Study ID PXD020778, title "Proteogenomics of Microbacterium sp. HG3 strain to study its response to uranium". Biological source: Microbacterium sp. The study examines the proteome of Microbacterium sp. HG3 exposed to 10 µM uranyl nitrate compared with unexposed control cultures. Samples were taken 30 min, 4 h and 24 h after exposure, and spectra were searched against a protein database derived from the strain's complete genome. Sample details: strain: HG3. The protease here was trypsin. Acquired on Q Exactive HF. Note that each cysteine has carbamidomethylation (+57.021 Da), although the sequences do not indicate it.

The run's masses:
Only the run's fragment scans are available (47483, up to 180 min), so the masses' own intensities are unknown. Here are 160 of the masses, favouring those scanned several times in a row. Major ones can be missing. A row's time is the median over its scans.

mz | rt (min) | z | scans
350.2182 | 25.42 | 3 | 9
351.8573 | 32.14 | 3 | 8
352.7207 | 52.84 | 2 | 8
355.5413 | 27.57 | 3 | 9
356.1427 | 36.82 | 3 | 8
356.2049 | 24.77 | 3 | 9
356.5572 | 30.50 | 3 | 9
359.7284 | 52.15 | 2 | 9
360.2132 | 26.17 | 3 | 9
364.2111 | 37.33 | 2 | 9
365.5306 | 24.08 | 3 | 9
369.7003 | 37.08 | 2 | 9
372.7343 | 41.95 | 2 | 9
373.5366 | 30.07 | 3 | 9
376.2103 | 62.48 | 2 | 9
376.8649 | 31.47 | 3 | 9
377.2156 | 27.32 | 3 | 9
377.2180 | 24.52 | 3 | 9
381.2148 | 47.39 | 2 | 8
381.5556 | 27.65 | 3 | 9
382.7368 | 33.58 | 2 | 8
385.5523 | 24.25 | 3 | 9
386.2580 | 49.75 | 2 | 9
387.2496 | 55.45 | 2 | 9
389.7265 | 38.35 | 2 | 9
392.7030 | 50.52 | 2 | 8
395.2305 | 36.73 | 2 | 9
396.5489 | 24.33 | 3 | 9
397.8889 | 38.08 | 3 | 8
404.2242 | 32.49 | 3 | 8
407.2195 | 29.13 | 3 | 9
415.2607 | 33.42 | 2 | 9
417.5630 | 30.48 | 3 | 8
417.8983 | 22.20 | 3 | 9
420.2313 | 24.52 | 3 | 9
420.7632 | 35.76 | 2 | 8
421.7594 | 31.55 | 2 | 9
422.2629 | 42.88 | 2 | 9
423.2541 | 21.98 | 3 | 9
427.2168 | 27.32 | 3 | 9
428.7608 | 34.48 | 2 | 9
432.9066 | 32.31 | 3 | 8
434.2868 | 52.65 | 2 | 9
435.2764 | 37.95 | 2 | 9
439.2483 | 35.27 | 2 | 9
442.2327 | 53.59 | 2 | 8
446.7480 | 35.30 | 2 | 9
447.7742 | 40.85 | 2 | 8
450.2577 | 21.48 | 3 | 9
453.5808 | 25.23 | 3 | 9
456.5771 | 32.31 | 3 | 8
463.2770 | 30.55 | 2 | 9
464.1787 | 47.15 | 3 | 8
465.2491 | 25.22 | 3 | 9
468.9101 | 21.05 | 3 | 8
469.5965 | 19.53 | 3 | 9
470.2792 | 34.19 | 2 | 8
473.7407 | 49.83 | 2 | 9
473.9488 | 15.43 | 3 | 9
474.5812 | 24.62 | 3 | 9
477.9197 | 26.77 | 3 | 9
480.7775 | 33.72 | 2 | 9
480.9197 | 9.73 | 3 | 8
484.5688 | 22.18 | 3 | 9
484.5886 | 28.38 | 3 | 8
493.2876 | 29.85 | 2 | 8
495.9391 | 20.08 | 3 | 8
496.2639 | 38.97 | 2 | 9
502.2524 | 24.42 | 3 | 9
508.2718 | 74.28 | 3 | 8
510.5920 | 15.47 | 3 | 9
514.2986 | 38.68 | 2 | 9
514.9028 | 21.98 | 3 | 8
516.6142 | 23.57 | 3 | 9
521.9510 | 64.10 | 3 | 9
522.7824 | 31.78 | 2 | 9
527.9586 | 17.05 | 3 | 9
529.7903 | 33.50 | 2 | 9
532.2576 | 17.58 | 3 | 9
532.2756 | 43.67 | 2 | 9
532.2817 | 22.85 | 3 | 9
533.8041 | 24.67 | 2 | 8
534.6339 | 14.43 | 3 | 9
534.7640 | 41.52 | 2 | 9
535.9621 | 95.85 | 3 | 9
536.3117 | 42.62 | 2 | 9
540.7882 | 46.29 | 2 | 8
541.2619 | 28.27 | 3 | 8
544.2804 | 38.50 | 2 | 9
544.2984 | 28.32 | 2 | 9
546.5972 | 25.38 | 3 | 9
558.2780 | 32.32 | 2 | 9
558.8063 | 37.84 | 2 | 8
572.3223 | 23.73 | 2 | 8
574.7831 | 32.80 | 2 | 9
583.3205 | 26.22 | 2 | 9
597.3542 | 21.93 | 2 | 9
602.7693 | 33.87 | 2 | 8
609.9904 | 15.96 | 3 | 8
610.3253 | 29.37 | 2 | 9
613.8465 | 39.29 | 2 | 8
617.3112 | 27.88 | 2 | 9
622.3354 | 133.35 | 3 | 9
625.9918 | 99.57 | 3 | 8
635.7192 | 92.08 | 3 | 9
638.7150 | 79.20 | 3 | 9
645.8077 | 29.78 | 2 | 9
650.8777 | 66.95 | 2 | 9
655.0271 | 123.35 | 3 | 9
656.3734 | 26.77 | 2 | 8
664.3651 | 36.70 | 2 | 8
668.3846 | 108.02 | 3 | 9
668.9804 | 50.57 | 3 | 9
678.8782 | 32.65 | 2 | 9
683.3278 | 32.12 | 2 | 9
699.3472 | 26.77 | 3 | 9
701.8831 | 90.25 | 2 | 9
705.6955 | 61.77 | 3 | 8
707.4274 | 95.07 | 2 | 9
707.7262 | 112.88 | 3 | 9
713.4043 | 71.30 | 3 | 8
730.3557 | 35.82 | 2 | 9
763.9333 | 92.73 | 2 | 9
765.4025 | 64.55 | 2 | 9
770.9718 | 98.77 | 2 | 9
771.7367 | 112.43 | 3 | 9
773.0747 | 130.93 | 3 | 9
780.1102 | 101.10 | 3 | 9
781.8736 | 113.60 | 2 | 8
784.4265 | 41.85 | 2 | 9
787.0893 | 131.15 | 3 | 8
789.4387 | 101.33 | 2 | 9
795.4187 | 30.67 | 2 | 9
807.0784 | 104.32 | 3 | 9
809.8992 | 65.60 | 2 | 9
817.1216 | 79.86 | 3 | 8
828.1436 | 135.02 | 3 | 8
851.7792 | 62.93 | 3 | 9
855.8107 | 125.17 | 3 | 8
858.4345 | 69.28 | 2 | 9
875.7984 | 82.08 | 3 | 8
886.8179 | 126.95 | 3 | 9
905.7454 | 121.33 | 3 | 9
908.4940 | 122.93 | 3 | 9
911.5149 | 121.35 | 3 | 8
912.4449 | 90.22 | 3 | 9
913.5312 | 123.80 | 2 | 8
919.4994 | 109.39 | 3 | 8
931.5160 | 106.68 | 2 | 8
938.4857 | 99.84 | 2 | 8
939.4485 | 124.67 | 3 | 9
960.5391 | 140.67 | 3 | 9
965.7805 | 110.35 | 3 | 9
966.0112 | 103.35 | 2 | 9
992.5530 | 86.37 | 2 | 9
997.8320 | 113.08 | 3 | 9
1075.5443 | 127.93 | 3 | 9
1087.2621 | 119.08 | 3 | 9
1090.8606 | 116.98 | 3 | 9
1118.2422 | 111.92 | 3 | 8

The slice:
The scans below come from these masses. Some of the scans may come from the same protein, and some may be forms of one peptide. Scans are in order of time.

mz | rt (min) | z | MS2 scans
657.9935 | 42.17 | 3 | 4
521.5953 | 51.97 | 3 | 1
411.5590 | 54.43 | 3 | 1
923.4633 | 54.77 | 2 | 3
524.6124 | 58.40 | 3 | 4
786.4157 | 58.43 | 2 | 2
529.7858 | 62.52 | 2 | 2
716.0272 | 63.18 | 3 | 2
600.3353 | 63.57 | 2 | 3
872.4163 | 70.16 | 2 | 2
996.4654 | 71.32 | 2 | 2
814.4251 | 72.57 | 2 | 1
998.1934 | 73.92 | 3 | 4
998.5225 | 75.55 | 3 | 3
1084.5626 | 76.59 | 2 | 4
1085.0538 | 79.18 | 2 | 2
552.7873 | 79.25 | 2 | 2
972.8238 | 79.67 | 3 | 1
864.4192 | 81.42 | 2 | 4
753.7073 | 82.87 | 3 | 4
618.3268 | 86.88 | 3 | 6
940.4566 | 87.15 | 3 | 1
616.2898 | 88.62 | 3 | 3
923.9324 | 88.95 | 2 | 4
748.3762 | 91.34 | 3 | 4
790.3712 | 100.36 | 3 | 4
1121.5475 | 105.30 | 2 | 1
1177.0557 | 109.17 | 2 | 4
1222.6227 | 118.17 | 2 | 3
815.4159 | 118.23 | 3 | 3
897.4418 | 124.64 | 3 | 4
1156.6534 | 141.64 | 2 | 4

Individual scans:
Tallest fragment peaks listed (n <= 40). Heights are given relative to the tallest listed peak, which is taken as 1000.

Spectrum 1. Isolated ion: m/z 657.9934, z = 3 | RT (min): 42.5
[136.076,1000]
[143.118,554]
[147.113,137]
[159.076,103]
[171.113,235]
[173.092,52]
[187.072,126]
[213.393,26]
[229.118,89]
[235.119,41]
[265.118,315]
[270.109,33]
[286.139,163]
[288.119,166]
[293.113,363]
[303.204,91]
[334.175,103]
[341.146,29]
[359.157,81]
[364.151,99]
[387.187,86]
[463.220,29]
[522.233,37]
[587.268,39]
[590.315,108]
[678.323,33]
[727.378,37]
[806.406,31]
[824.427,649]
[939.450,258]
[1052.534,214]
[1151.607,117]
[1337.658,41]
Proposed peptides:
1) AVYEATGEVIDPHTADGVK (confidence 99%)
Fragment ions:
| m/z | ion |
|---|---|
| 136.076 | Y immonium |
| 824.427 | y8 |
| 143.118 | a2 |
| 293.113 | internal YE |
| 265.118 | internal YE-CO |
| 939.450 | y9 |
| 171.113 | b2 |
| 1052.534 | y10 |
| 288.119 | internal TGE |
| 286.139 | internal GEV |
| 147.113 | y1 |
| 187.072 | internal GE |
| 1151.607 | y11 |
| 590.315 | y6 |
| 159.076 | internal TG |
| 334.175 | b3 |
| 364.151 | internal YEA |
| 303.204 | y3 |
| 229.118 | internal EV |
| 387.187 | internal TGEV |
| 359.157 | internal EATG |
| 173.092 | internal AT |
| 1337.658 | y13 |
| 235.119 | internal PH |
| 727.378 | y7 |
| 522.233 | internal PHTAD |
| 270.109 | internal TGE-H2O |
| 806.406 | y8-H2O |
| 463.220 | b4 |

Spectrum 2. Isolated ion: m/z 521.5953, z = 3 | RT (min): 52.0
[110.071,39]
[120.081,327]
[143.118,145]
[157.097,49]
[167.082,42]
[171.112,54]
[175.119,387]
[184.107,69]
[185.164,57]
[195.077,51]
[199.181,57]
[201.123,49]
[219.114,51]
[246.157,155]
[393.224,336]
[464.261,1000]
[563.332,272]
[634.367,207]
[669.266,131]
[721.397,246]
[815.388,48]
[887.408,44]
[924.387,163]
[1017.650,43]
Proposed peptides:
1) NPDDRFPSAVAFAR (confidence 99%)
From: non-specific serine/threonine protein kinase (MLI01_16210, A0A4Y4B522, Microbacterium maritypicum)
Fragment ions:
| m/z | ion |
|---|---|
| 464.261 | y4 |
| 175.119 | y1 |
| 393.224 | y3 |
| 120.081 | F immonium |
| 563.332 | y5 |
| 721.397 | y7 |
| 634.367 | y6 |
| 246.157 | y2 |
| 143.118 | internal AV-CO |
| 184.107 | a2 |
| 171.112 | internal AV |
| 219.114 | internal AF |
| 195.077 | b2-NH3 |

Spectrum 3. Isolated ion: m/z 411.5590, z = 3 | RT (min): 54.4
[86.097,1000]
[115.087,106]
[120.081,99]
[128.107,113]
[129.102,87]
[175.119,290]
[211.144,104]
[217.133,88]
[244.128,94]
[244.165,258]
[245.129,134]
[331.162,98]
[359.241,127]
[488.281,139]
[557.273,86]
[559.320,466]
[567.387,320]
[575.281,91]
Proposed peptides:
1) KDPFSVAEALR (confidence 99%)
From: non-specific serine/threonine protein kinase (MLI01_16210, A0A4Y4B522, Microbacterium maritypicum)
Fragment ions:
| m/z | ion |
|---|---|
| 86.097 | L/I immonium |
| 559.320 | y5 |
| 175.119 | y1 |
| 488.281 | y4 |
| 245.129 | internal PF |
| 359.241 | y3 |
| 120.081 | F immonium |
| 244.128 | b2 |
| 575.281 | b5 |
| 217.133 | internal PF-CO |
| 557.273 | b5-H2O |

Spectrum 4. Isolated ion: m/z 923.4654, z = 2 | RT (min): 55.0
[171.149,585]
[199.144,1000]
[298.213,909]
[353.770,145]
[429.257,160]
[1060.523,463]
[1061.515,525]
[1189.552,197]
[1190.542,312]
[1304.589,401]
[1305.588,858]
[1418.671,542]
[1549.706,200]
Proposed peptides:
1) VVVMLDEGGTQEYHLR (confidence 90%)
From: DNA-directed RNA polymerase subunit beta (NMQ05_03935, A0ACD4B8C8, Microbacterium maritypicum)
Fragment ions:
| m/z | ion |
|---|---|
| 199.144 | b2 |
| 298.213 | b3 |
| 171.149 | a2 |
| 1060.523 | y9 |
| 1304.589 | y11 |
| 1189.552 | y10 |
| 429.257 | b4 |

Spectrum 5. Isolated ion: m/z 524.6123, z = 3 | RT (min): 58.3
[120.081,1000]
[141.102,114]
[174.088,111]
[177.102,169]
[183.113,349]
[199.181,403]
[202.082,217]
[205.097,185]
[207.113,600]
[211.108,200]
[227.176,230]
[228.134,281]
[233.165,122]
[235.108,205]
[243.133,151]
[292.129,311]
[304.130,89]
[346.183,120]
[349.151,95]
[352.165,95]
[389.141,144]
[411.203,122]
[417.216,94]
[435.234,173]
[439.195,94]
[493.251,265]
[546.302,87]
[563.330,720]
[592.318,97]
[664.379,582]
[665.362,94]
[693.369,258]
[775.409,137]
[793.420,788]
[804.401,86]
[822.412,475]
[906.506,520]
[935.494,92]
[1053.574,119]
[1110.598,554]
Proposed peptides:
1) INSFGFIETPYRK (confidence 99%)
From: DNA-directed RNA polymerase subunit beta (NMQ05_03935, A0ACD4B8C8, Microbacterium maritypicum)
Fragment ions:
| m/z | ion |
|---|---|
| 120.081 | F immonium |
| 793.420 | y6 |
| 563.330 | y4 |
| 207.113 | internal SF-CO |
| 664.379 | y5 |
| 1110.598 | y9 |
| 906.506 | y7 |
| 292.129 | internal SFG |
| 228.134 | b2 |
| 202.082 | internal NS |
| 235.108 | internal SF |
| 211.108 | b2-NH3 |
| 205.097 | internal FG |
| 177.102 | internal FG-CO |
| 243.133 | internal IE |
| 775.409 | y6-H2O |
| 1053.574 | y8 |
| 174.088 | internal NS-CO |
| 349.151 | internal NSF |
| 352.165 | internal FGF |
| 439.195 | internal SFGF |
| 546.302 | y4-NH3 |

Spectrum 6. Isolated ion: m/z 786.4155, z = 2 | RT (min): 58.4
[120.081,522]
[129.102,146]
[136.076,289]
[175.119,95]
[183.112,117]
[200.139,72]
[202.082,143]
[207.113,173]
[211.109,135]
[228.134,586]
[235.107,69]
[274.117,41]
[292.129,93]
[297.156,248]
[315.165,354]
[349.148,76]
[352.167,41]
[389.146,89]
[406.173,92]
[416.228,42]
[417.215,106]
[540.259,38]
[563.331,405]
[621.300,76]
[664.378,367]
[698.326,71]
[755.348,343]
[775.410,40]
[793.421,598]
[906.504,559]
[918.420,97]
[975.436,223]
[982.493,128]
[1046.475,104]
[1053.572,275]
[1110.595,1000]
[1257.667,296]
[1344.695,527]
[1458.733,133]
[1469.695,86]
Same neutral mass as scan 5, at another charge and at about the same time. Recurring here: that scan's b2, y4, y5, y6, y7, y8 and y9.
Proposed peptides:
1) INSFGFIETPYRK (confidence 99%)
From: DNA-directed RNA polymerase subunit beta (NMQ05_03935, A0ACD4B8C8, Microbacterium maritypicum)
Fragment ions:
| m/z | ion |
|---|---|
| 1110.595 | y9 |
| 793.421 | y6 |
| 228.134 | b2 |
| 906.504 | y7 |
| 1344.695 | y11 |
| 120.081 | F immonium |
| 563.331 | y4 |
| 664.378 | y5 |
| 315.165 | b3 |
| 1257.667 | y10 |
| 136.076 | Y immonium |
| 1053.572 | y8 |
| 297.156 | b3-H2O |
| 207.113 | internal SF-CO |
| 129.102 | y1-H2O |
| 202.082 | internal NS |
| 211.109 | b2-NH3 |
| 1458.733 | y12 |
| 292.129 | internal SFG |
| 406.173 | internal NSFG |
| 200.139 | a2 |
| 235.107 | internal SF |
| 352.167 | internal FGF |
| 274.117 | internal SFG-H2O |
| 775.410 | y6-H2O |
Probable second peptide in the scan: FKQTDADVGSFDAGYGSAYMAR, charge 3, m/z 786.35; its peaks: y1 175.119, y4 540.259, y6 698.326, y7 755.348, y8 918.420, y9 975.436, y10 1046.475

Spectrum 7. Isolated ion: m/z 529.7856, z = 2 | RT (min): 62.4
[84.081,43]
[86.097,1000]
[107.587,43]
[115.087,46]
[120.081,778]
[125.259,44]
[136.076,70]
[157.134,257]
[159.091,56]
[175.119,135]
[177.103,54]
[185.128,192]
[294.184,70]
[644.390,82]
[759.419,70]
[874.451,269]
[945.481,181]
Proposed peptides:
1) IADDIVAWR (confidence 99%)
Fragment ions:
| m/z | ion |
|---|---|
| 86.097 | L/I immonium |
| 874.451 | y7 |
| 157.134 | a2 |
| 185.128 | b2 |
| 945.481 | y8 |
| 175.119 | y1 |
| 644.390 | y5 |
| 759.419 | y6 |
| 159.091 | W immonium |

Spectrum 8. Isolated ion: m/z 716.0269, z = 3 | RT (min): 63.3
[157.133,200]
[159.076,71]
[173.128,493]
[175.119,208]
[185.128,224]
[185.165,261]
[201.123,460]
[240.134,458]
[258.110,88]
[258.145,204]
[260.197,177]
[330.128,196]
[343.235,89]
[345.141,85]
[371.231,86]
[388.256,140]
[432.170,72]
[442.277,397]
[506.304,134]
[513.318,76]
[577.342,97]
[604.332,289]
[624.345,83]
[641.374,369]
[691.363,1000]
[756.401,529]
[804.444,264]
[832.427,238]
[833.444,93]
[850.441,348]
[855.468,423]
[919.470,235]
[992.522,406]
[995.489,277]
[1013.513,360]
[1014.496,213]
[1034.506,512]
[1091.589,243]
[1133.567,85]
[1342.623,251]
Proposed peptides:
1) IAALHAGESYVDDISSEQLK (confidence 99%)
Fragment ions:
| m/z | ion |
|---|---|
| 691.363 | y6 |
| 1034.506 | y9 |
| 1013.513 | b10 |
| 850.441 | b9 |
| 604.332 | y5 |
| 995.489 | b10-H2O |
| 804.444 | y7 |
| 1342.623 | b13 |
| 832.427 | b9-H2O |
| 919.470 | y8 |
| 185.128 | b2 |
| 157.133 | a2 |
| 330.128 | internal VDD |
| 260.197 | y2 |
| 388.256 | y3 |
| 506.304 | b5 |
| 577.342 | b6 |
| 258.110 | internal EQ |
| 371.231 | y3-NH3 |
| 345.141 | internal SEQ |
| 1133.567 | y10 |
| 432.170 | internal SSEQ |
Probable second peptide in the scan: VTGLDNLDKVVHVDQAPIGR, charge 3, m/z 716.06; its peaks: y1 175.119, b2 201.123, b3 258.145, y4 442.277, y5 513.318, y6 641.374, y7 756.401, y8 855.468, y9 992.522, y10 1091.589

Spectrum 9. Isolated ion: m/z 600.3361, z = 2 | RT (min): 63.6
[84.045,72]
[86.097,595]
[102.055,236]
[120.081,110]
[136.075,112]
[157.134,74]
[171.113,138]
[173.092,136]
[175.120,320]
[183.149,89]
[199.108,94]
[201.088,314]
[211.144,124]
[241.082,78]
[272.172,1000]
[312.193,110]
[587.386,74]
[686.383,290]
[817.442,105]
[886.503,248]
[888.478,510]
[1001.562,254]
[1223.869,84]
Proposed peptides:
1) TPLADDVLLSR (confidence 99%)
Fragment ions:
| m/z | ion |
|---|---|
| 86.097 | L/I immonium |
| 888.478 | y8 |
| 175.120 | y1 |
| 1001.562 | y9 |
| 171.113 | a2 |
| 211.144 | internal PL |
| 312.193 | b3 |
| 817.442 | y7 |
| 199.108 | b2 |
| 183.149 | internal PL-CO |
| 587.386 | y5 |

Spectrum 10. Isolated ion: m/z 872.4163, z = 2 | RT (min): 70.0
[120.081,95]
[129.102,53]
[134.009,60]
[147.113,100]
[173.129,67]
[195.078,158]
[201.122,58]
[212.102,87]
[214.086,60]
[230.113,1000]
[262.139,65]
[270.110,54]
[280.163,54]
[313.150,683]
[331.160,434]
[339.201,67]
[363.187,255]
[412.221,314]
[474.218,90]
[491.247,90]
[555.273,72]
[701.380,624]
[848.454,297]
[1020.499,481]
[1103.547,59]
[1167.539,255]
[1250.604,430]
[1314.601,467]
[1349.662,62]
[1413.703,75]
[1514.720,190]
Proposed peptides:
1) TQTVFM[Oxidation]GDFPLQTDK (confidence 99%)
From: DNA-directed RNA polymerase subunit beta (NMQ05_03935, A0ACD4B8C8, Microbacterium maritypicum)
Fragment ions:
| m/z | ion |
|---|---|
| 230.113 | b2 |
| 313.150 | b3-H2O |
| 701.380 | y6 |
| 1020.499 | y9 |
| 1314.601 | y11 |
| 331.160 | b3 |
| 1250.604 | y11-CH4SO |
| 412.221 | b4-H2O |
| 848.454 | y7 |
| 363.187 | y3 |
| 1167.539 | y10 |
| 1514.720 | y13 |
| 147.113 | y1 |
| 120.081 | F immonium |
| 491.247 | y4 |
| 474.218 | y4-NH3 |
| 212.102 | b2-H2O |
| 173.129 | internal TV-CO |
| 339.201 | internal PLQ |
| 262.139 | y2 |
| 201.122 | internal TV |
| 129.102 | y1-H2O |

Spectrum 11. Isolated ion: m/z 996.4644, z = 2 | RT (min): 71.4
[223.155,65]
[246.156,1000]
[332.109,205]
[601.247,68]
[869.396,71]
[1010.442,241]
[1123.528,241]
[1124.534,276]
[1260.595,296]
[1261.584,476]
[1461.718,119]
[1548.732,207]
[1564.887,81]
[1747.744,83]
Proposed peptides:
1) DDTLSSIHIEEYEVDAR (confidence 90%)
From: DNA-directed RNA polymerase subunit beta (NMQ05_03935, A0ACD4B8C8, Microbacterium maritypicum)
Fragment ions:
| m/z | ion |
|---|---|
| 246.156 | y2 |
| 1260.595 | y10 |
| 1124.534 | y9 M+1 |
| 1010.442 | y8 |
| 1123.528 | y9 |
| 332.109 | b3 |
| 869.396 | b8 |
| 601.247 | b6-H2O |

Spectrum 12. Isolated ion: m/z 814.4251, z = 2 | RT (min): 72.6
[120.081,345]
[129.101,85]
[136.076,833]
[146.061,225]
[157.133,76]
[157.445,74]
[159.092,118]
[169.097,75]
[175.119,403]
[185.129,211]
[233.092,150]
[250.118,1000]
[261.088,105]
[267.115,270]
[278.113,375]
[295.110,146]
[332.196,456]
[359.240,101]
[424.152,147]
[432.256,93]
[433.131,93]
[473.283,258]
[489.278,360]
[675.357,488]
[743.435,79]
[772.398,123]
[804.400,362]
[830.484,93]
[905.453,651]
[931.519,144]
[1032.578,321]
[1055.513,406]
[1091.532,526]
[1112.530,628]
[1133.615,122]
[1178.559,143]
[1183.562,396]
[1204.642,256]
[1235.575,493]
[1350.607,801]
Proposed peptides:
1) LAFLAGPADSPDGLQR (confidence 99%)
From: LacI family transcriptional regulator (NMQ05_12705, A0ACD4B3A1, Microbacterium maritypicum)
Fragment ions:
| m/z | ion |
|---|---|
| 1112.530 | y11 |
| 332.196 | b3 |
| 1055.513 | y10 |
| 175.119 | y1 |
| 1183.562 | y12 |
| 120.081 | F immonium |
| 473.283 | y4 |
| 185.129 | b2 |
| 772.398 | y7 |
| 157.133 | a2 |
Probable second peptide in the scan: NYDGSWTEWGSAVR, charge 2, m/z 814.36; its peaks: b2 278.113, y4 432.256, y5 489.278, y6 675.357, y7 804.400, y8 905.453, y9 1091.532, y10 1178.559, y11 1235.575, y12 1350.607

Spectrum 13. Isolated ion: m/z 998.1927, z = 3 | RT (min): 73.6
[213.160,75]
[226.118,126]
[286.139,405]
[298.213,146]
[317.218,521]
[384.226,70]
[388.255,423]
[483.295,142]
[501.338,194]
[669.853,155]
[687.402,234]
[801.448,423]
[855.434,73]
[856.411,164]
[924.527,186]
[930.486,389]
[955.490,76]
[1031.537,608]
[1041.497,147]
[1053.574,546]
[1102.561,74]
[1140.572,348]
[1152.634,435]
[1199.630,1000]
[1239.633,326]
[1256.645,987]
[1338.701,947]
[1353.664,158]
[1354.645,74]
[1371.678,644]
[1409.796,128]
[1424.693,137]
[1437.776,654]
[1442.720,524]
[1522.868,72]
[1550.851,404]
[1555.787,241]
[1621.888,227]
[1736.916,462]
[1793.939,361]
Proposed peptides:
1) VVVNAGERVEVGEVIADGPATENGELALGK (confidence 99%)
From: DNA-directed RNA polymerase subunit beta (NMQ05_03935, A0ACD4B8C8, Microbacterium maritypicum)
Fragment ions:
| m/z | ion |
|---|---|
| 1199.630 | y12 |
| 1256.645 | y13 |
| 1338.701 | b13 |
| 1437.776 | b14 |
| 1371.678 | y14 |
| 1031.537 | y10 |
| 1053.574 | b10 |
| 1442.720 | y15 |
| 317.218 | y3 |
| 1736.916 | b17 |
| 1152.634 | b11 |
| 388.255 | y4 |
| 801.448 | y8 |
| 286.139 | internal EVG |
| 1550.851 | b15 |
| 930.486 | y9 |
| 1793.939 | b18 |
| 1239.633 | y13-NH3 |
| 1555.787 | y16 |
| 687.402 | y7 |
| 1621.888 | b16 |
| 501.338 | y5 |
| 924.527 | b9 |
| 1353.664 | y14-H2O |
| 669.853 | b13(2+) |
| 298.213 | b3 |
| 483.295 | b5 |
| 1424.693 | y15-H2O |
| 226.118 | internal GPA |
| 213.160 | internal VI |
| 1102.561 | y11 |
| 1354.645 | y14-NH3 |
| 1522.868 | a15 |
| 384.226 | internal VVNA |

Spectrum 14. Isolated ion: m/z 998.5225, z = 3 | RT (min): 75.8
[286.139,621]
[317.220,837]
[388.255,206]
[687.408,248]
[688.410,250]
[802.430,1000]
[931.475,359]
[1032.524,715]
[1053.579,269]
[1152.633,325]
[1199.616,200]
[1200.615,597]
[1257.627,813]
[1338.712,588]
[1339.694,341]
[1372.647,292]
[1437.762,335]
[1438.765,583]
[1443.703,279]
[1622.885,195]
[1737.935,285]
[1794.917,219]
Against scan 13, the neutral mass is about 0.99 Da heavier. Shared peaks include that scan's b10, b11, b13, b14, y3, y4 and y7. Shifted by that mass: scan 13's y8 to 802.430, y9 to 931.475, y10 to 1032.524, y12 to 1200.615, y13 to 1257.627.
Proposed peptides:
1) VVVNAGERVEVGEVIADGPATEN[Deamidated]GELALGK (confidence 90%)
From: DNA-directed RNA polymerase subunit beta (NMQ05_03935, A0ACD4B8C8, Microbacterium maritypicum)
Fragment ions:
| m/z | ion |
|---|---|
| 802.430 | y8 |
| 317.220 | y3 |
| 1257.627 | y13 |
| 1032.524 | y10 |
| 286.139 | internal EVG |
| 1200.615 | y12 |
| 1338.712 | b13 |
| 1438.765 | b14 M+1 |
| 931.475 | y9 |
| 1437.762 | b14 |
| 1152.633 | b11 |
| 1372.647 | y14 |
| 1443.703 | y15 |
| 1053.579 | b10 |
| 687.408 | y7 |
| 388.255 | y4 |

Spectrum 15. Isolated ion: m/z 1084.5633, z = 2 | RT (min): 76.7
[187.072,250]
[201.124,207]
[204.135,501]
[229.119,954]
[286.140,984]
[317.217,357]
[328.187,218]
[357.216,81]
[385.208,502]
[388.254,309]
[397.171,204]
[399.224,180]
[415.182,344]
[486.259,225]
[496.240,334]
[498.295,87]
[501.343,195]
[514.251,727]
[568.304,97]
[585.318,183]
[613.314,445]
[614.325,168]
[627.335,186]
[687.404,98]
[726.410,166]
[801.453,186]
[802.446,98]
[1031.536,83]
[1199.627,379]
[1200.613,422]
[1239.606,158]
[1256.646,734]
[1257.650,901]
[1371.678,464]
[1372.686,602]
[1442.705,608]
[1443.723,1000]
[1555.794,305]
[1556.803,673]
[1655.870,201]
Relative to scan 13, the neutral mass is about 824.44 Da lighter. Recurring here: scan 13's y7, y8, y10, y12, y13, y14, y15 and y16. Moved by the same mass: that scan's b11 to 328.187 (b3 here), b13 to 514.251 (b5 here), b15 to 726.410 (b7 here).
Proposed peptides:
1) VEVGEVIADGPATENGELALGK (confidence 99%)
From: DNA-directed RNA polymerase subunit beta (NMQ05_03935, A0ACD4B8C8, Microbacterium maritypicum)
Fragment ions:
| m/z | ion |
|---|---|
| 286.140 | internal EVG |
| 229.119 | b2 |
| 1257.650 | y13 M+1 |
| 1256.646 | y13 |
| 514.251 | b5 |
| 1442.705 | y15 |
| 1372.686 | y14 M+1 |
| 385.208 | b4 |
| 204.135 | y2 |
| 1371.678 | y14 |
| 613.314 | b6 |
| 1199.627 | y12 |
| 317.217 | y3 |
| 415.182 | internal EVGE |
| 496.240 | b5-H2O |
| 388.254 | y4 |
| 1555.794 | y16 |
| 187.072 | internal GE |
| 486.259 | a5 |
| 328.187 | b3 |
| 201.124 | a2 |
| 501.343 | y5 |
| 801.453 | y8 |
| 399.224 | internal GEVI |
| 726.410 | b7 |
| 1239.606 | y13-NH3 |
| 687.404 | y7 |
| 1031.536 | y10 |
| 357.216 | a4 |

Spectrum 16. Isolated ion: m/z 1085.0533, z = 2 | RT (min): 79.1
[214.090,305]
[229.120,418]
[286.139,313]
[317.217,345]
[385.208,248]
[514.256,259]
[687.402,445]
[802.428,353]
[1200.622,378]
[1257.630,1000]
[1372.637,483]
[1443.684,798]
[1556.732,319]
Relative to scan 15, this peptide measures about 0.98 Da heavier. Shared peaks include scan 15's b2, b4, b5, y3 and y7. Shifted by that mass: that scan's y8 to 802.428, y12 to 1200.622, y13 to 1257.630, y14 to 1372.637, y15 to 1443.684.
Proposed peptides:
1) VEVGEVIADGPATEN[Deamidated]GELALGK (confidence 90%)
From: DNA-directed RNA polymerase subunit beta (NMQ05_03935, A0ACD4B8C8, Microbacterium maritypicum)
Fragment ions:
| m/z | ion |
|---|---|
| 1257.630 | y13 |
| 1443.684 | y15 |
| 1372.637 | y14 |
| 687.402 | y7 |
| 229.120 | b2 |
| 1200.622 | y12 |
| 802.428 | y8 |
| 317.217 | y3 |
| 286.139 | internal EVG |
| 514.256 | b5 |
| 385.208 | b4 |

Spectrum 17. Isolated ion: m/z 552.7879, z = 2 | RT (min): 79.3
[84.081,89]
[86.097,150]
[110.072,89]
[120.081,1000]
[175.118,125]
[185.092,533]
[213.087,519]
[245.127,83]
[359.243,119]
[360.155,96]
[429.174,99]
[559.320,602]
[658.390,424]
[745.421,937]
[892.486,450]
Compared with scan 3, the neutral mass is about 128.09 Da lighter. The peaks in common include that scan's y1, y3 and y5.
Proposed peptides:
1) DPFSVAEALR (confidence 99%)
From: non-specific serine/threonine protein kinase (MLI01_16210, A0A4Y4B522, Microbacterium maritypicum)
Fragment ions:
| m/z | ion |
|---|---|
| 120.081 | F immonium |
| 745.421 | y7 |
| 559.320 | y5 |
| 185.092 | a2 |
| 213.087 | b2 |
| 892.486 | y8 |
| 658.390 | y6 |
| 86.097 | L/I immonium |
| 175.118 | y1 |
| 359.243 | y3 |
| 429.174 | b4-H2O |
| 360.155 | b3 |
| 245.127 | internal PF |

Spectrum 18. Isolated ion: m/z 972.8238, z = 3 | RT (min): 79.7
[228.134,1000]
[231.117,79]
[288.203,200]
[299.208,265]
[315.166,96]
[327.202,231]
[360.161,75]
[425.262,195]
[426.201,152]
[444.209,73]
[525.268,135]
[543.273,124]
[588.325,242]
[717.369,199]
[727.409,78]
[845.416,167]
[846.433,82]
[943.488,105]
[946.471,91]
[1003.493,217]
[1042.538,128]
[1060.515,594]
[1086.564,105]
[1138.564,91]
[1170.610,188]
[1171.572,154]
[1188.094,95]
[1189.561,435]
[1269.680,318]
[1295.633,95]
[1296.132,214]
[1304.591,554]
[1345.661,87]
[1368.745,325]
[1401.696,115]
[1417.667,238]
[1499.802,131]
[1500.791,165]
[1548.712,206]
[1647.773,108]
Compared with scan 4, this peptide measures about 1070.53 Da heavier. Shared peaks include that scan's y9, y10 and y11. Shifted by that mass: that scan's b2 to 1269.680 (b13 here), b3 to 1368.745 (b14 here), b4 to 1499.802 (b15 here).
Proposed peptides:
1) AGVVSEVSADRVVVMLDEGGTQEYHLR (confidence 99%)
From: DNA-directed RNA polymerase subunit beta (NMQ05_03935, A0ACD4B8C8, Microbacterium maritypicum)
Fragment ions:
| m/z | ion |
|---|---|
| 228.134 | b3 |
| 1060.515 | y9 |
| 1304.591 | y11 |
| 1189.561 | y10 |
| 1368.745 | b14 |
| 1269.680 | b13 |
| 299.208 | a4 |
| 588.325 | y4 |
| 1417.667 | y12 |
| 327.202 | b4 |
| 1003.493 | y8 |
| 1296.132 | y23(2+) M+1 |
| 1548.712 | y13 |
| 288.203 | y2 |
| 717.369 | y5 |
| 425.262 | y3 |
| 1170.610 | b12 |
| 845.416 | y6 |
| 525.268 | b6-H2O |
| 1499.802 | b15 |
| 543.273 | b6 |
| 1647.773 | y14 |
| 1295.633 | y23(2+) |
| 946.471 | y7 |
| 231.117 | internal VM |
| 360.161 | internal MLD |

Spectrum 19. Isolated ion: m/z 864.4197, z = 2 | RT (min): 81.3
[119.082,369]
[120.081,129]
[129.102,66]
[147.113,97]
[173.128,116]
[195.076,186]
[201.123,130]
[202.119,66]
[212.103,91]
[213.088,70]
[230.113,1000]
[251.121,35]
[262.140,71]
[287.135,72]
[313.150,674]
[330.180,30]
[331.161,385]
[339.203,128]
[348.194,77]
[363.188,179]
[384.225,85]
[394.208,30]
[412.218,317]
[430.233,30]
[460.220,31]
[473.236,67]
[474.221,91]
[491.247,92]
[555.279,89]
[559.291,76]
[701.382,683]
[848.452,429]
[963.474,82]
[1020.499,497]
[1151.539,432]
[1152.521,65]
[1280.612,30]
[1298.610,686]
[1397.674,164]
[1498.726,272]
Relative to scan 10, the neutral mass is about 15.99 Da lighter. Shared peaks include that scan's b3, y1, y2, y3, y4, y6, y7 and y9. Shifted by that mass: that scan's y10 to 1151.539, y11 to 1298.610, y13 to 1498.726.
Proposed peptides:
1) TQTVFMGDFPLQTDK (confidence 99%)
From: DNA-directed RNA polymerase subunit beta (NMQ05_03935, A0ACD4B8C8, Microbacterium maritypicum)
Fragment ions:
| m/z | ion |
|---|---|
| 230.113 | b2 |
| 1298.610 | y11 |
| 701.382 | y6 |
| 313.150 | b3-H2O |
| 1020.499 | y9 |
| 1151.539 | y10 |
| 848.452 | y7 |
| 331.161 | b3 |
| 412.218 | b4-H2O |
| 1498.726 | y13 |
| 363.188 | y3 |
| 1397.674 | y12 |
| 201.123 | internal TV |
| 120.081 | F immonium |
| 339.203 | internal PLQ |
| 173.128 | internal TV-CO |
| 147.113 | y1 |
| 491.247 | y4 |
| 474.221 | y4-NH3 |
| 212.103 | b2-H2O |
| 555.279 | internal PLQTD |
| 963.474 | y8 |
| 348.194 | internal TVF |
| 559.291 | b5-H2O |
| 262.140 | y2 |
| 213.088 | b2-NH3 |
| 473.236 | y4-H2O |
| 202.119 | a2 |
| 129.102 | y1-H2O |
| 430.233 | b4 |
| 330.180 | internal TVF-H2O |

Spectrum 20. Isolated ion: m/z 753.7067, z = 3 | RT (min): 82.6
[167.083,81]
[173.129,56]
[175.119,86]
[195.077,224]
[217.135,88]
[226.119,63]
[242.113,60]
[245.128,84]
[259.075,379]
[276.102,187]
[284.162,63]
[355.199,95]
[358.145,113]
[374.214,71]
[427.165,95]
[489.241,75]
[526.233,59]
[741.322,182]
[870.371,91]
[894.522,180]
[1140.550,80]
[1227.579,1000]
Proposed peptides:
1) QM[Oxidation]VSVATSLVPFLEHDDAQR (confidence 90%)
From: DNA-directed RNA polymerase subunit beta (NMQ05_03935, A0ACD4B8C8, Microbacterium maritypicum)
Fragment ions:
| m/z | ion |
|---|---|
| 1227.579 | y10 |
| 259.075 | b2-NH3 |
| 276.102 | b2 |
| 741.322 | y6 |
| 358.145 | b3-NH3 |
| 870.371 | y7 |
| 175.119 | y1 |
| 245.128 | y4(2+) |
| 489.241 | y4 |
| 374.214 | y3 |

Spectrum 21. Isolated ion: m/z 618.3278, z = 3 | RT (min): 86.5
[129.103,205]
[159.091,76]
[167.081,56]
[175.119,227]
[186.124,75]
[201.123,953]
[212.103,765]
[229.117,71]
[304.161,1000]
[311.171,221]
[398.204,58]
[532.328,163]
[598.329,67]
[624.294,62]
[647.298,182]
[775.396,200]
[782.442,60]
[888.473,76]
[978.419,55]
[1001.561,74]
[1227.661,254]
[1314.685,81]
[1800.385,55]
Proposed peptides:
1) DLPNVSPELLKDLDER (confidence 99%)
From: DNA-directed RNA polymerase subunit beta (NMQ05_03935, A0ACD4B8C8, Microbacterium maritypicum)
Fragment ions:
| m/z | ion |
|---|---|
| 304.161 | y2 |
| 201.123 | a2 |
| 212.103 | internal PN |
| 1227.661 | y10 |
| 175.119 | y1 |
| 311.171 | internal PNV |
| 775.396 | y6 |
| 647.298 | y5 |
| 1314.685 | y11 |
| 888.473 | y7 |
| 1001.561 | y8 |
| 229.117 | b2 |
| 624.294 | internal PNVSPE |
| 398.204 | internal PNVS |

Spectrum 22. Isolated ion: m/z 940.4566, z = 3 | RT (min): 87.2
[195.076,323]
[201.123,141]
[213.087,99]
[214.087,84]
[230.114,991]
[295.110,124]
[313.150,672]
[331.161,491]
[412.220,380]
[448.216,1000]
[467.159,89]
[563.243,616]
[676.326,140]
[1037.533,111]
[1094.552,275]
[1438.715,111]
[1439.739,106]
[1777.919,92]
Relative to scan 10, the neutral mass is about 1075.53 Da heavier. Shared peaks include scan 10's b2 and b3. Moved by the same mass: that scan's y3 to 1438.715 (y13 here).
Proposed peptides:
1) TQTVFM[Oxidation]GDFPLQTDKGTFIIN[Deamidated]GSER (confidence 90%)
From: DNA-directed RNA polymerase subunit beta (NMQ05_03935, A0ACD4B8C8, Microbacterium maritypicum)
Fragment ions:
| m/z | ion |
|---|---|
| 448.216 | y4 |
| 230.114 | b2 |
| 313.150 | b3-H2O |
| 563.243 | y5 |
| 331.161 | b3 |
| 412.220 | b4-H2O |
| 1094.552 | y10 |
| 201.123 | internal TV |
| 676.326 | y6 |
| 295.110 | internal FM[Oxidation] |
| 1438.715 | y13 |
| 1037.533 | y9 |
| 213.087 | b2-NH3 |
| 467.159 | internal FM[Oxidation]GD |

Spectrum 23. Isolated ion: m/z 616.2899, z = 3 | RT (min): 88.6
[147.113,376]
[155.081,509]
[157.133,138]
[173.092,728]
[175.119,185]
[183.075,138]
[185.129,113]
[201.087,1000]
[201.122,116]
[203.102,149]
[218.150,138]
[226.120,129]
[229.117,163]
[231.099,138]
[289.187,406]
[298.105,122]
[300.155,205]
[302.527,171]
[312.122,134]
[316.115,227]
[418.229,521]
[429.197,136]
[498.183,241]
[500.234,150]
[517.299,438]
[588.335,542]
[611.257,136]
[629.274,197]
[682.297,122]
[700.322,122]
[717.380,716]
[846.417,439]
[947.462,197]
Proposed peptides:
1) EAAEDLAEATEEAVEAAK (confidence 99%)
From: Protoporphyrinogen oxidase (F6W70_01310, A0AAD3ZYL8, Microbacterium maritypicum)
Fragment ions:
| m/z | ion |
|---|---|
| 201.087 | b2 |
| 173.092 | a2 |
| 717.380 | y7 |
| 588.335 | y6 |
| 418.229 | y4 |
| 846.417 | y8 |
| 517.299 | y5 |
| 289.187 | y3 |
| 147.113 | y1 |
| 498.183 | b5-H2O |
| 316.115 | internal AED |
| 300.155 | internal DLA |
| 629.274 | b6 |
| 947.462 | y9 |
| 229.117 | internal DL |
| 203.102 | internal TE-CO |
| 157.133 | internal LA-CO |
| 218.150 | y2 |
| 183.075 | b2-H2O |
| 231.099 | internal TE |
| 429.197 | internal AEDL |
| 298.105 | internal AED-H2O |
| 682.297 | b7-H2O |
| 700.322 | b7 |
| 201.122 | y2-NH3 |
| 185.129 | internal LA |

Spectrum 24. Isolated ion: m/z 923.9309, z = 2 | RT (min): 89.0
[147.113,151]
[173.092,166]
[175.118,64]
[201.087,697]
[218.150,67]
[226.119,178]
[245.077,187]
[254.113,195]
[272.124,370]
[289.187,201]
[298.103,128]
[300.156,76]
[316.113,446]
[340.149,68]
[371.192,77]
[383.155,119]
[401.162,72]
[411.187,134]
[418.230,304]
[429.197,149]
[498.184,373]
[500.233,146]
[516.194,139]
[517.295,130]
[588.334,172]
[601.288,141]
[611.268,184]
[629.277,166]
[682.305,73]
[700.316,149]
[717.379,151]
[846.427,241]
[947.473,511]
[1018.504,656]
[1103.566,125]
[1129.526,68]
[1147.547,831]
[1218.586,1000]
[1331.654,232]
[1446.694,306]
Same neutral mass as scan 23, at another charge and at about the same time. The peaks in common include that scan's y2, y3, y4, y5, y6, y7, y8 and y9.
Proposed peptides:
1) EAAEDLAEATEEAVEAAK (confidence 99%)
From: Protoporphyrinogen oxidase (F6W70_01310, A0AAD3ZYL8, Microbacterium maritypicum)
Fragment ions:
| m/z | ion |
|---|---|
| 1218.586 | y12 |
| 1147.547 | y11 |
| 201.087 | b2 |
| 1018.504 | y10 |
| 947.473 | y9 |
| 316.113 | internal AED |
| 498.184 | b5-H2O |
| 272.124 | b3 |
| 1446.694 | y14 |
| 418.230 | y4 |
| 846.427 | y8 |
| 289.187 | y3 |
| 254.113 | b3-H2O |
| 245.077 | internal ED |
| 611.268 | b6-H2O |
| 588.334 | y6 |
| 629.277 | b6 |
| 173.092 | a2 |
| 147.113 | y1 |
| 717.379 | y7 |
| 429.197 | internal AEDL |
| 700.316 | b7 |
| 601.288 | y12-NH3(2+) |
| 516.194 | b5 |
| 517.295 | y5 |
| 298.103 | internal AED-H2O |
| 383.155 | b4-H2O |
| 371.192 | internal AVEA |
| 300.156 | internal DLA |
| 682.305 | b7-H2O |
| 401.162 | b4 |
| 1129.526 | y11-H2O |
| 218.150 | y2 |

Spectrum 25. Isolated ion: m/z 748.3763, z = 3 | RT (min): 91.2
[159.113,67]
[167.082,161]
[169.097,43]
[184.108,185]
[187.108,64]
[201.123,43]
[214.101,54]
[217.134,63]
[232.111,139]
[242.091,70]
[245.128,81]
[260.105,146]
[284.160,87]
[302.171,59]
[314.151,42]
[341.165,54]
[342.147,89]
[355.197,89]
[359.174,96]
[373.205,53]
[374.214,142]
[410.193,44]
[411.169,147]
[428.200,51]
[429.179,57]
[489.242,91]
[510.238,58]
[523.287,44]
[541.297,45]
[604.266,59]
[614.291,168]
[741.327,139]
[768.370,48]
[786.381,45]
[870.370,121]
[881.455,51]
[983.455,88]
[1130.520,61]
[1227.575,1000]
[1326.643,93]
Compared with scan 20, this peptide measures about 15.99 Da lighter. Recurring here: that scan's y3, y4, y6, y7 and y10. Shifted by that mass: that scan's b2 to 260.105.
Proposed peptides:
1) QMVSVATSLVPFLEHDDAQR (confidence 99%)
From: DNA-directed RNA polymerase subunit beta (NMQ05_03935, A0ACD4B8C8, Microbacterium maritypicum)
Fragment ions:
| m/z | ion |
|---|---|
| 1227.575 | y10 |
| 614.291 | y10(2+) |
| 260.105 | b2 |
| 374.214 | y3 |
| 232.111 | a2 |
| 741.327 | y6 |
| 870.370 | y7 |
| 359.174 | b3 |
| 1326.643 | y11 |
| 489.242 | y4 |
| 342.147 | b3-NH3 |
| 983.455 | y8 |
| 284.160 | internal TSL-H2O |
| 245.128 | internal PF |
| 159.113 | internal VS-CO |
| 187.108 | internal VS |
| 217.134 | internal PF-CO |
| 1130.520 | y9 |
| 604.266 | y5 |
| 302.171 | internal TSL |
| 429.179 | b4-NH3 |
| 341.165 | b3-H2O |
| 373.205 | internal ATSL |
| 428.200 | b4-H2O |
| 786.381 | b8-H2O |
| 169.097 | internal VS-H2O |
| 201.123 | internal SL |

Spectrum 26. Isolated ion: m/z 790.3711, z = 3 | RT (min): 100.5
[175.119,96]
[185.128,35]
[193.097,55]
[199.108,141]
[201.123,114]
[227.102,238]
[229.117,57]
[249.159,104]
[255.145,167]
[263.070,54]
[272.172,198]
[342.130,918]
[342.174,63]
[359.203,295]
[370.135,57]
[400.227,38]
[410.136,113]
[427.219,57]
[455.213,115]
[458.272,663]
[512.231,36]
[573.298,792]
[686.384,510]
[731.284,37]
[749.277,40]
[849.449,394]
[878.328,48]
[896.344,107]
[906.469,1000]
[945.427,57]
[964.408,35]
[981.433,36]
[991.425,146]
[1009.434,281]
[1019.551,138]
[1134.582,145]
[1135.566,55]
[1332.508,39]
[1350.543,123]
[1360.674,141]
Proposed peptides:
1) GGSGEVDM[Oxidation]FLPEDIGYIDVSPR (confidence 99%)
From: DNA-directed RNA polymerase subunit beta (NMQ05_03935, A0ACD4B8C8, Microbacterium maritypicum)
Fragment ions:
| m/z | ion |
|---|---|
| 906.469 | y8 |
| 342.130 | internal PED |
| 573.298 | y5 |
| 458.272 | y4 |
| 686.384 | y6 |
| 849.449 | y7 |
| 359.203 | y3 |
| 1009.434 | b10 |
| 227.102 | internal PE |
| 272.172 | y2 |
| 255.145 | y2-NH3 |
| 991.425 | b10-H2O |
| 1134.582 | y10 |
| 1360.674 | y12 |
| 199.108 | internal PE-CO |
| 1019.551 | y9 |
| 1350.543 | b13 |
| 455.213 | internal LPED |
| 201.123 | internal EV-CO |
| 410.136 | internal DM[Oxidation]F |
| 896.344 | b9 |
| 175.119 | y1 |
| 342.174 | y3-NH3 |
| 945.427 | b10-CH4SO |
| 229.117 | internal EV |
| 370.135 | b5-H2O |
| 263.070 | internal DM[Oxidation] |
| 878.328 | b9-H2O |
| 749.277 | b8 |
| 512.231 | internal PEDIG |
| 981.433 | a10 |

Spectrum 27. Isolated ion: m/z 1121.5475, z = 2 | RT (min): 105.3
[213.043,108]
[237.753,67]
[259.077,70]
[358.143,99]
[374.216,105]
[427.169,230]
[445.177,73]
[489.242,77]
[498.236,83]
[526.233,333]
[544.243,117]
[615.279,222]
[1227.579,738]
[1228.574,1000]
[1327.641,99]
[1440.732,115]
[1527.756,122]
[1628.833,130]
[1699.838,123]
Relative to scan 20, the neutral mass is about 17.02 Da lighter. Shared peaks include that scan's y3, y4 and y10. Shifted by that mass: that scan's b2 to 259.077.
Proposed peptides:
1) [Gln->pyro-Glu]-QM[Oxidation]VSVATSLVPFLEHDDAQR (confidence 90%)
From: DNA-directed RNA polymerase subunit beta (NMQ05_03935, A0ACD4B8C8, Microbacterium maritypicum)
Fragment ions:
| m/z | ion |
|---|---|
| 1228.574 | y10 M+1 |
| 1227.579 | y10 |
| 526.233 | b5-H2O |
| 427.169 | b4-H2O |
| 615.279 | b6 |
| 544.243 | b5 |
| 374.216 | y3 |
| 358.143 | b3 |
| 489.242 | y4 |
| 445.177 | b4 |
| 259.077 | b2 |

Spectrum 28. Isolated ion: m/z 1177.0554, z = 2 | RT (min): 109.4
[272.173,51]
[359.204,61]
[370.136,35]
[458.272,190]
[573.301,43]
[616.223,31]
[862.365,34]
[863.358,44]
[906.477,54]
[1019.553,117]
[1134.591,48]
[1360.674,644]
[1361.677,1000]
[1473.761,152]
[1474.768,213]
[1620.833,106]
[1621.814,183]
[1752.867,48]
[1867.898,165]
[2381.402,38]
Relative to scan 26, the neutral mass is about 16.00 Da lighter. Recurring here: scan 26's y2, y3, y4, y5, y8, y9, y10 and y12.
Proposed peptides:
1) GGSGEVDMFLPEDIGYIDVSPR (confidence 90%)
From: DNA-directed RNA polymerase subunit beta (NMQ05_03935, A0ACD4B8C8, Microbacterium maritypicum)
Fragment ions:
| m/z | ion |
|---|---|
| 1361.677 | y12 M+1 |
| 1360.674 | y12 |
| 1474.768 | y13 M+1 |
| 458.272 | y4 |
| 1473.761 | y13 |
| 1019.553 | y9 |
| 1620.833 | y14 |
| 359.204 | y3 |
| 906.477 | y8 |
| 272.173 | y2 |
| 1134.591 | y10 |
| 573.301 | y5 |
| 370.136 | b5-H2O |

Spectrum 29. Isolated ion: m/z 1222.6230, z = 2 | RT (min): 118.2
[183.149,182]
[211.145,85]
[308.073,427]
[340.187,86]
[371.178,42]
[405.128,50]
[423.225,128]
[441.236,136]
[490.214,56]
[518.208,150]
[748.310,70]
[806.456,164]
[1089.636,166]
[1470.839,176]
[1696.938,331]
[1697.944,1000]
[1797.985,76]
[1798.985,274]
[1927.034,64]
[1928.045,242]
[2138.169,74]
Proposed peptides:
1) M[Oxidation]CPIETPEGPNIGLIGALATFAR (confidence 90%)
From: DNA-directed RNA polymerase subunit beta (NMQ05_03935, A0ACD4B8C8, Microbacterium maritypicum)
Fragment ions:
| m/z | ion |
|---|---|
| 308.073 | b2 |
| 1696.938 | y17 |
| 183.149 | internal PI-CO |
| 1470.839 | y15 |
| 1089.636 | y11 |
| 806.456 | y8 |
| 518.208 | b4 |
| 441.236 | internal PIET |
| 340.187 | internal PIE |
| 211.145 | internal PI |
| 1797.985 | y18 |
| 748.310 | b6 |
| 1927.034 | y19 |
| 490.214 | a4 |
| 405.128 | b3 |

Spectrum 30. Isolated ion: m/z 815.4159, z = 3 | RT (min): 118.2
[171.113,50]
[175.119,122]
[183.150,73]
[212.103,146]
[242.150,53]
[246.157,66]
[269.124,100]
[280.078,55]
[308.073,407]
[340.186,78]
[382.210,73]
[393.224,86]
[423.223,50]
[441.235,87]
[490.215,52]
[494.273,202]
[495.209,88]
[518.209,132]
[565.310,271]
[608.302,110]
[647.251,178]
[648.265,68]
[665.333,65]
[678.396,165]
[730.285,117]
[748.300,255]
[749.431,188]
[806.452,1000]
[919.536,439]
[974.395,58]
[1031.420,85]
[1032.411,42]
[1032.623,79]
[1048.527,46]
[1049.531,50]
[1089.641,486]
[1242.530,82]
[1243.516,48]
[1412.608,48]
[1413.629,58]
The same neutral mass as scan 29, at another charge and at about the same time. Recurring here: that scan's b2, b4, b6, y8 and y11.
Proposed peptides:
1) M[Oxidation]CPIETPEGPNIGLIGALATFAR (confidence 99%)
From: DNA-directed RNA polymerase subunit beta (NMQ05_03935, A0ACD4B8C8, Microbacterium maritypicum)
Fragment ions:
| m/z | ion |
|---|---|
| 806.452 | y8 |
| 1089.641 | y11 |
| 919.536 | y9 |
| 308.073 | b2 |
| 565.310 | y5 |
| 748.300 | b6 |
| 494.273 | y4 |
| 749.431 | y7 |
| 647.251 | b5 |
| 678.396 | y6 |
| 212.103 | internal PN |
| 518.209 | b4 |
| 175.119 | y1 |
| 730.285 | b6-H2O |
| 608.302 | internal PEGPNI |
| 269.124 | internal GPN |
| 441.235 | internal PIET |
| 393.224 | y3 |
| 1031.420 | b9 |
| 1032.623 | y10 |
| 340.186 | internal PIE |
| 382.210 | internal GPNI |
| 246.157 | y2 |
| 974.395 | b8 |
| 280.078 | a2 |
| 242.150 | internal IGA |
| 490.215 | a4 |
| 171.113 | internal IG |
| 1412.608 | b13 |

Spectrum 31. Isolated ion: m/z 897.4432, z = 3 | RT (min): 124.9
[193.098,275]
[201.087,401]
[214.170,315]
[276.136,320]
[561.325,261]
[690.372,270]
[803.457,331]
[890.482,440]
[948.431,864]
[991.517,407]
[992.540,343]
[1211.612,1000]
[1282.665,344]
Proposed peptides:
1) ALGM[Oxidation]TSEEILAEFAGYTSIEETLAK (confidence 90%)
From: DNA-directed RNA polymerase subunit beta (NMQ05_03935, A0ACD4B8C8, Microbacterium maritypicum)
Fragment ions:
| m/z | ion |
|---|---|
| 1211.612 | y11 |
| 948.431 | b9 |
| 890.482 | y8 |
| 991.517 | y9 |
| 201.087 | internal AE |
| 1282.665 | y12 |
| 803.457 | y7 |
| 276.136 | internal FAG |
| 690.372 | y6 |
| 561.325 | y5 |

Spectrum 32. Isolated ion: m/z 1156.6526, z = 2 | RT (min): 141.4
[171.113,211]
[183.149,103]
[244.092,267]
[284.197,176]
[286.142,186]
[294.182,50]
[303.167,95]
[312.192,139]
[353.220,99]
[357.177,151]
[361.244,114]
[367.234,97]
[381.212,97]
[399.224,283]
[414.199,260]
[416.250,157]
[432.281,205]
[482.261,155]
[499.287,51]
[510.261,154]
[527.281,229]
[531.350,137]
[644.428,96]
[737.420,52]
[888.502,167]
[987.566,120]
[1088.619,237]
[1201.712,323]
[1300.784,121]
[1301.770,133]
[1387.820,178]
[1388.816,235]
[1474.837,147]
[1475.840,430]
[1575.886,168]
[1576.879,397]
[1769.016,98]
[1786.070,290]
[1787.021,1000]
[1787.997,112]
Proposed peptides:
1) LGLDQPLTSSVLTVEDIVATIK (confidence 99%)
From: DNA-directed RNA polymerase subunit beta (NMQ05_03935, A0ACD4B8C8, Microbacterium maritypicum)
Fragment ions:
| m/z | ion |
|---|---|
| 1201.712 | y11 |
| 399.224 | b4 |
| 244.092 | internal DQ |
| 414.199 | internal GLDQ |
| 1088.619 | y10 |
| 1388.816 | y13 M+1 |
| 527.281 | b5 |
| 171.113 | b2 |
| 432.281 | y4 |
| 286.142 | internal GLD |
| 1387.820 | y13 |
| 284.197 | b3 |
| 1575.886 | y15 |
| 888.502 | y8 |
| 510.261 | b5-NH3 |
| 357.177 | internal LDQ |
| 1474.837 | y14 |
| 312.192 | internal PLT |
| 531.350 | y5 |
| 1300.784 | y12 |
| 987.566 | y9 |
| 361.244 | y3 |
| 381.212 | b4-H2O |
| 644.428 | y6 |
| 737.420 | b7 |
| 499.287 | a5 |
| 294.182 | internal PLT-H2O |

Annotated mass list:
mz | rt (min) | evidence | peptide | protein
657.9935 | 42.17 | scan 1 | AVYEATGEVIDPHTADGVK | -
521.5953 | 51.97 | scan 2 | NPDDRFPSAVAFAR | non-specific serine/threonine protein kinase (A0A4Y4B522)
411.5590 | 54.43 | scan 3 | KDPFSVAEALR | non-specific serine/threonine protein kinase (A0A4Y4B522)
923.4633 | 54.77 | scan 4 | VVVMLDEGGTQEYHLR | DNA-directed RNA polymerase subunit beta (A0ACD4B8C8)
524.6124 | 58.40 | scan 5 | INSFGFIETPYRK | DNA-directed RNA polymerase subunit beta (A0ACD4B8C8)
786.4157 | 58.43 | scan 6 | INSFGFIETPYRK | DNA-directed RNA polymerase subunit beta (A0ACD4B8C8)
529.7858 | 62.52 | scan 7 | IADDIVAWR | -
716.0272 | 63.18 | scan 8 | IAALHAGESYVDDISSEQLK | -
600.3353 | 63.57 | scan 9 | TPLADDVLLSR | -
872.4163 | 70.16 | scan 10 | TQTVFM[Oxidation]GDFPLQTDK | DNA-directed RNA polymerase subunit beta (A0ACD4B8C8)
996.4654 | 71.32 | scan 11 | DDTLSSIHIEEYEVDAR | DNA-directed RNA polymerase subunit beta (A0ACD4B8C8)
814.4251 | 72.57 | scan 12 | LAFLAGPADSPDGLQR | LacI family transcriptional regulator (A0ACD4B3A1)
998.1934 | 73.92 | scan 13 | VVVNAGERVEVGEVIADGPATENGELALGK | DNA-directed RNA polymerase subunit beta (A0ACD4B8C8)
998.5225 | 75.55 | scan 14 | VVVNAGERVEVGEVIADGPATEN[Deamidated]GELALGK | DNA-directed RNA polymerase subunit beta (A0ACD4B8C8)
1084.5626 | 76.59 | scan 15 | VEVGEVIADGPATENGELALGK | DNA-directed RNA polymerase subunit beta (A0ACD4B8C8)
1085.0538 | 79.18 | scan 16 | VEVGEVIADGPATEN[Deamidated]GELALGK | DNA-directed RNA polymerase subunit beta (A0ACD4B8C8)
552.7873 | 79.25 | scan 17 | DPFSVAEALR | non-specific serine/threonine protein kinase (A0A4Y4B522)
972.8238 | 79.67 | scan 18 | AGVVSEVSADRVVVMLDEGGTQEYHLR | DNA-directed RNA polymerase subunit beta (A0ACD4B8C8)
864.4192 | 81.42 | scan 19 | TQTVFMGDFPLQTDK | DNA-directed RNA polymerase subunit beta (A0ACD4B8C8)
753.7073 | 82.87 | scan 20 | QM[Oxidation]VSVATSLVPFLEHDDAQR | DNA-directed RNA polymerase subunit beta (A0ACD4B8C8)
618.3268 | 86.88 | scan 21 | DLPNVSPELLKDLDER | DNA-directed RNA polymerase subunit beta (A0ACD4B8C8)
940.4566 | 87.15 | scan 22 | TQTVFM[Oxidation]GDFPLQTDKGTFIIN[Deamidated]GSER | DNA-directed RNA polymerase subunit beta (A0ACD4B8C8)
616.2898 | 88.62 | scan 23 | EAAEDLAEATEEAVEAAK | Protoporphyrinogen oxidase (A0AAD3ZYL8)
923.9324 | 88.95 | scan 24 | EAAEDLAEATEEAVEAAK | Protoporphyrinogen oxidase (A0AAD3ZYL8)
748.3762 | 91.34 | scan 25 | QMVSVATSLVPFLEHDDAQR | DNA-directed RNA polymerase subunit beta (A0ACD4B8C8)
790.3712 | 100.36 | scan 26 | GGSGEVDM[Oxidation]FLPEDIGYIDVSPR | DNA-directed RNA polymerase subunit beta (A0ACD4B8C8)
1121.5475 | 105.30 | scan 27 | [Gln->pyro-Glu]-QM[Oxidation]VSVATSLVPFLEHDDAQR | DNA-directed RNA polymerase subunit beta (A0ACD4B8C8)
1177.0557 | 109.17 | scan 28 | GGSGEVDMFLPEDIGYIDVSPR | DNA-directed RNA polymerase subunit beta (A0ACD4B8C8)
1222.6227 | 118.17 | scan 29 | M[Oxidation]CPIETPEGPNIGLIGALATFAR | DNA-directed RNA polymerase subunit beta (A0ACD4B8C8)
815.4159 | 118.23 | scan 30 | M[Oxidation]CPIETPEGPNIGLIGALATFAR | DNA-directed RNA polymerase subunit beta (A0ACD4B8C8)
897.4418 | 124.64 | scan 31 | ALGM[Oxidation]TSEEILAEFAGYTSIEETLAK | DNA-directed RNA polymerase subunit beta (A0ACD4B8C8)
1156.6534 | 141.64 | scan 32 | LGLDQPLTSSVLTVEDIVATIK | DNA-directed RNA polymerase subunit beta (A0ACD4B8C8)

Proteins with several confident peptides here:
- Scans 2, 3 and 17: 3 peptides of non-specific serine/threonine protein kinase (MLI01_16210, A0A4Y4B522, Microbacterium maritypicum). These scans cover residues 106-116 and 254-267 of its 542 residues.
- Scans 4, 5, 6, 10, 11, 13, 14, 15, 16, 18, 19, 20, 21, 22, 25, 26, 27, 28, 29, 30, 31 and 32: 14 peptides of DNA-directed RNA polymerase subunit beta (NMQ05_03935, A0ACD4B8C8, Microbacterium maritypicum). These scans cover residues 137-161, 228-252, 308-329, 473-508, 555-596, 639-665, 680-709, 736-752 and 764-779 of its 1167 residues.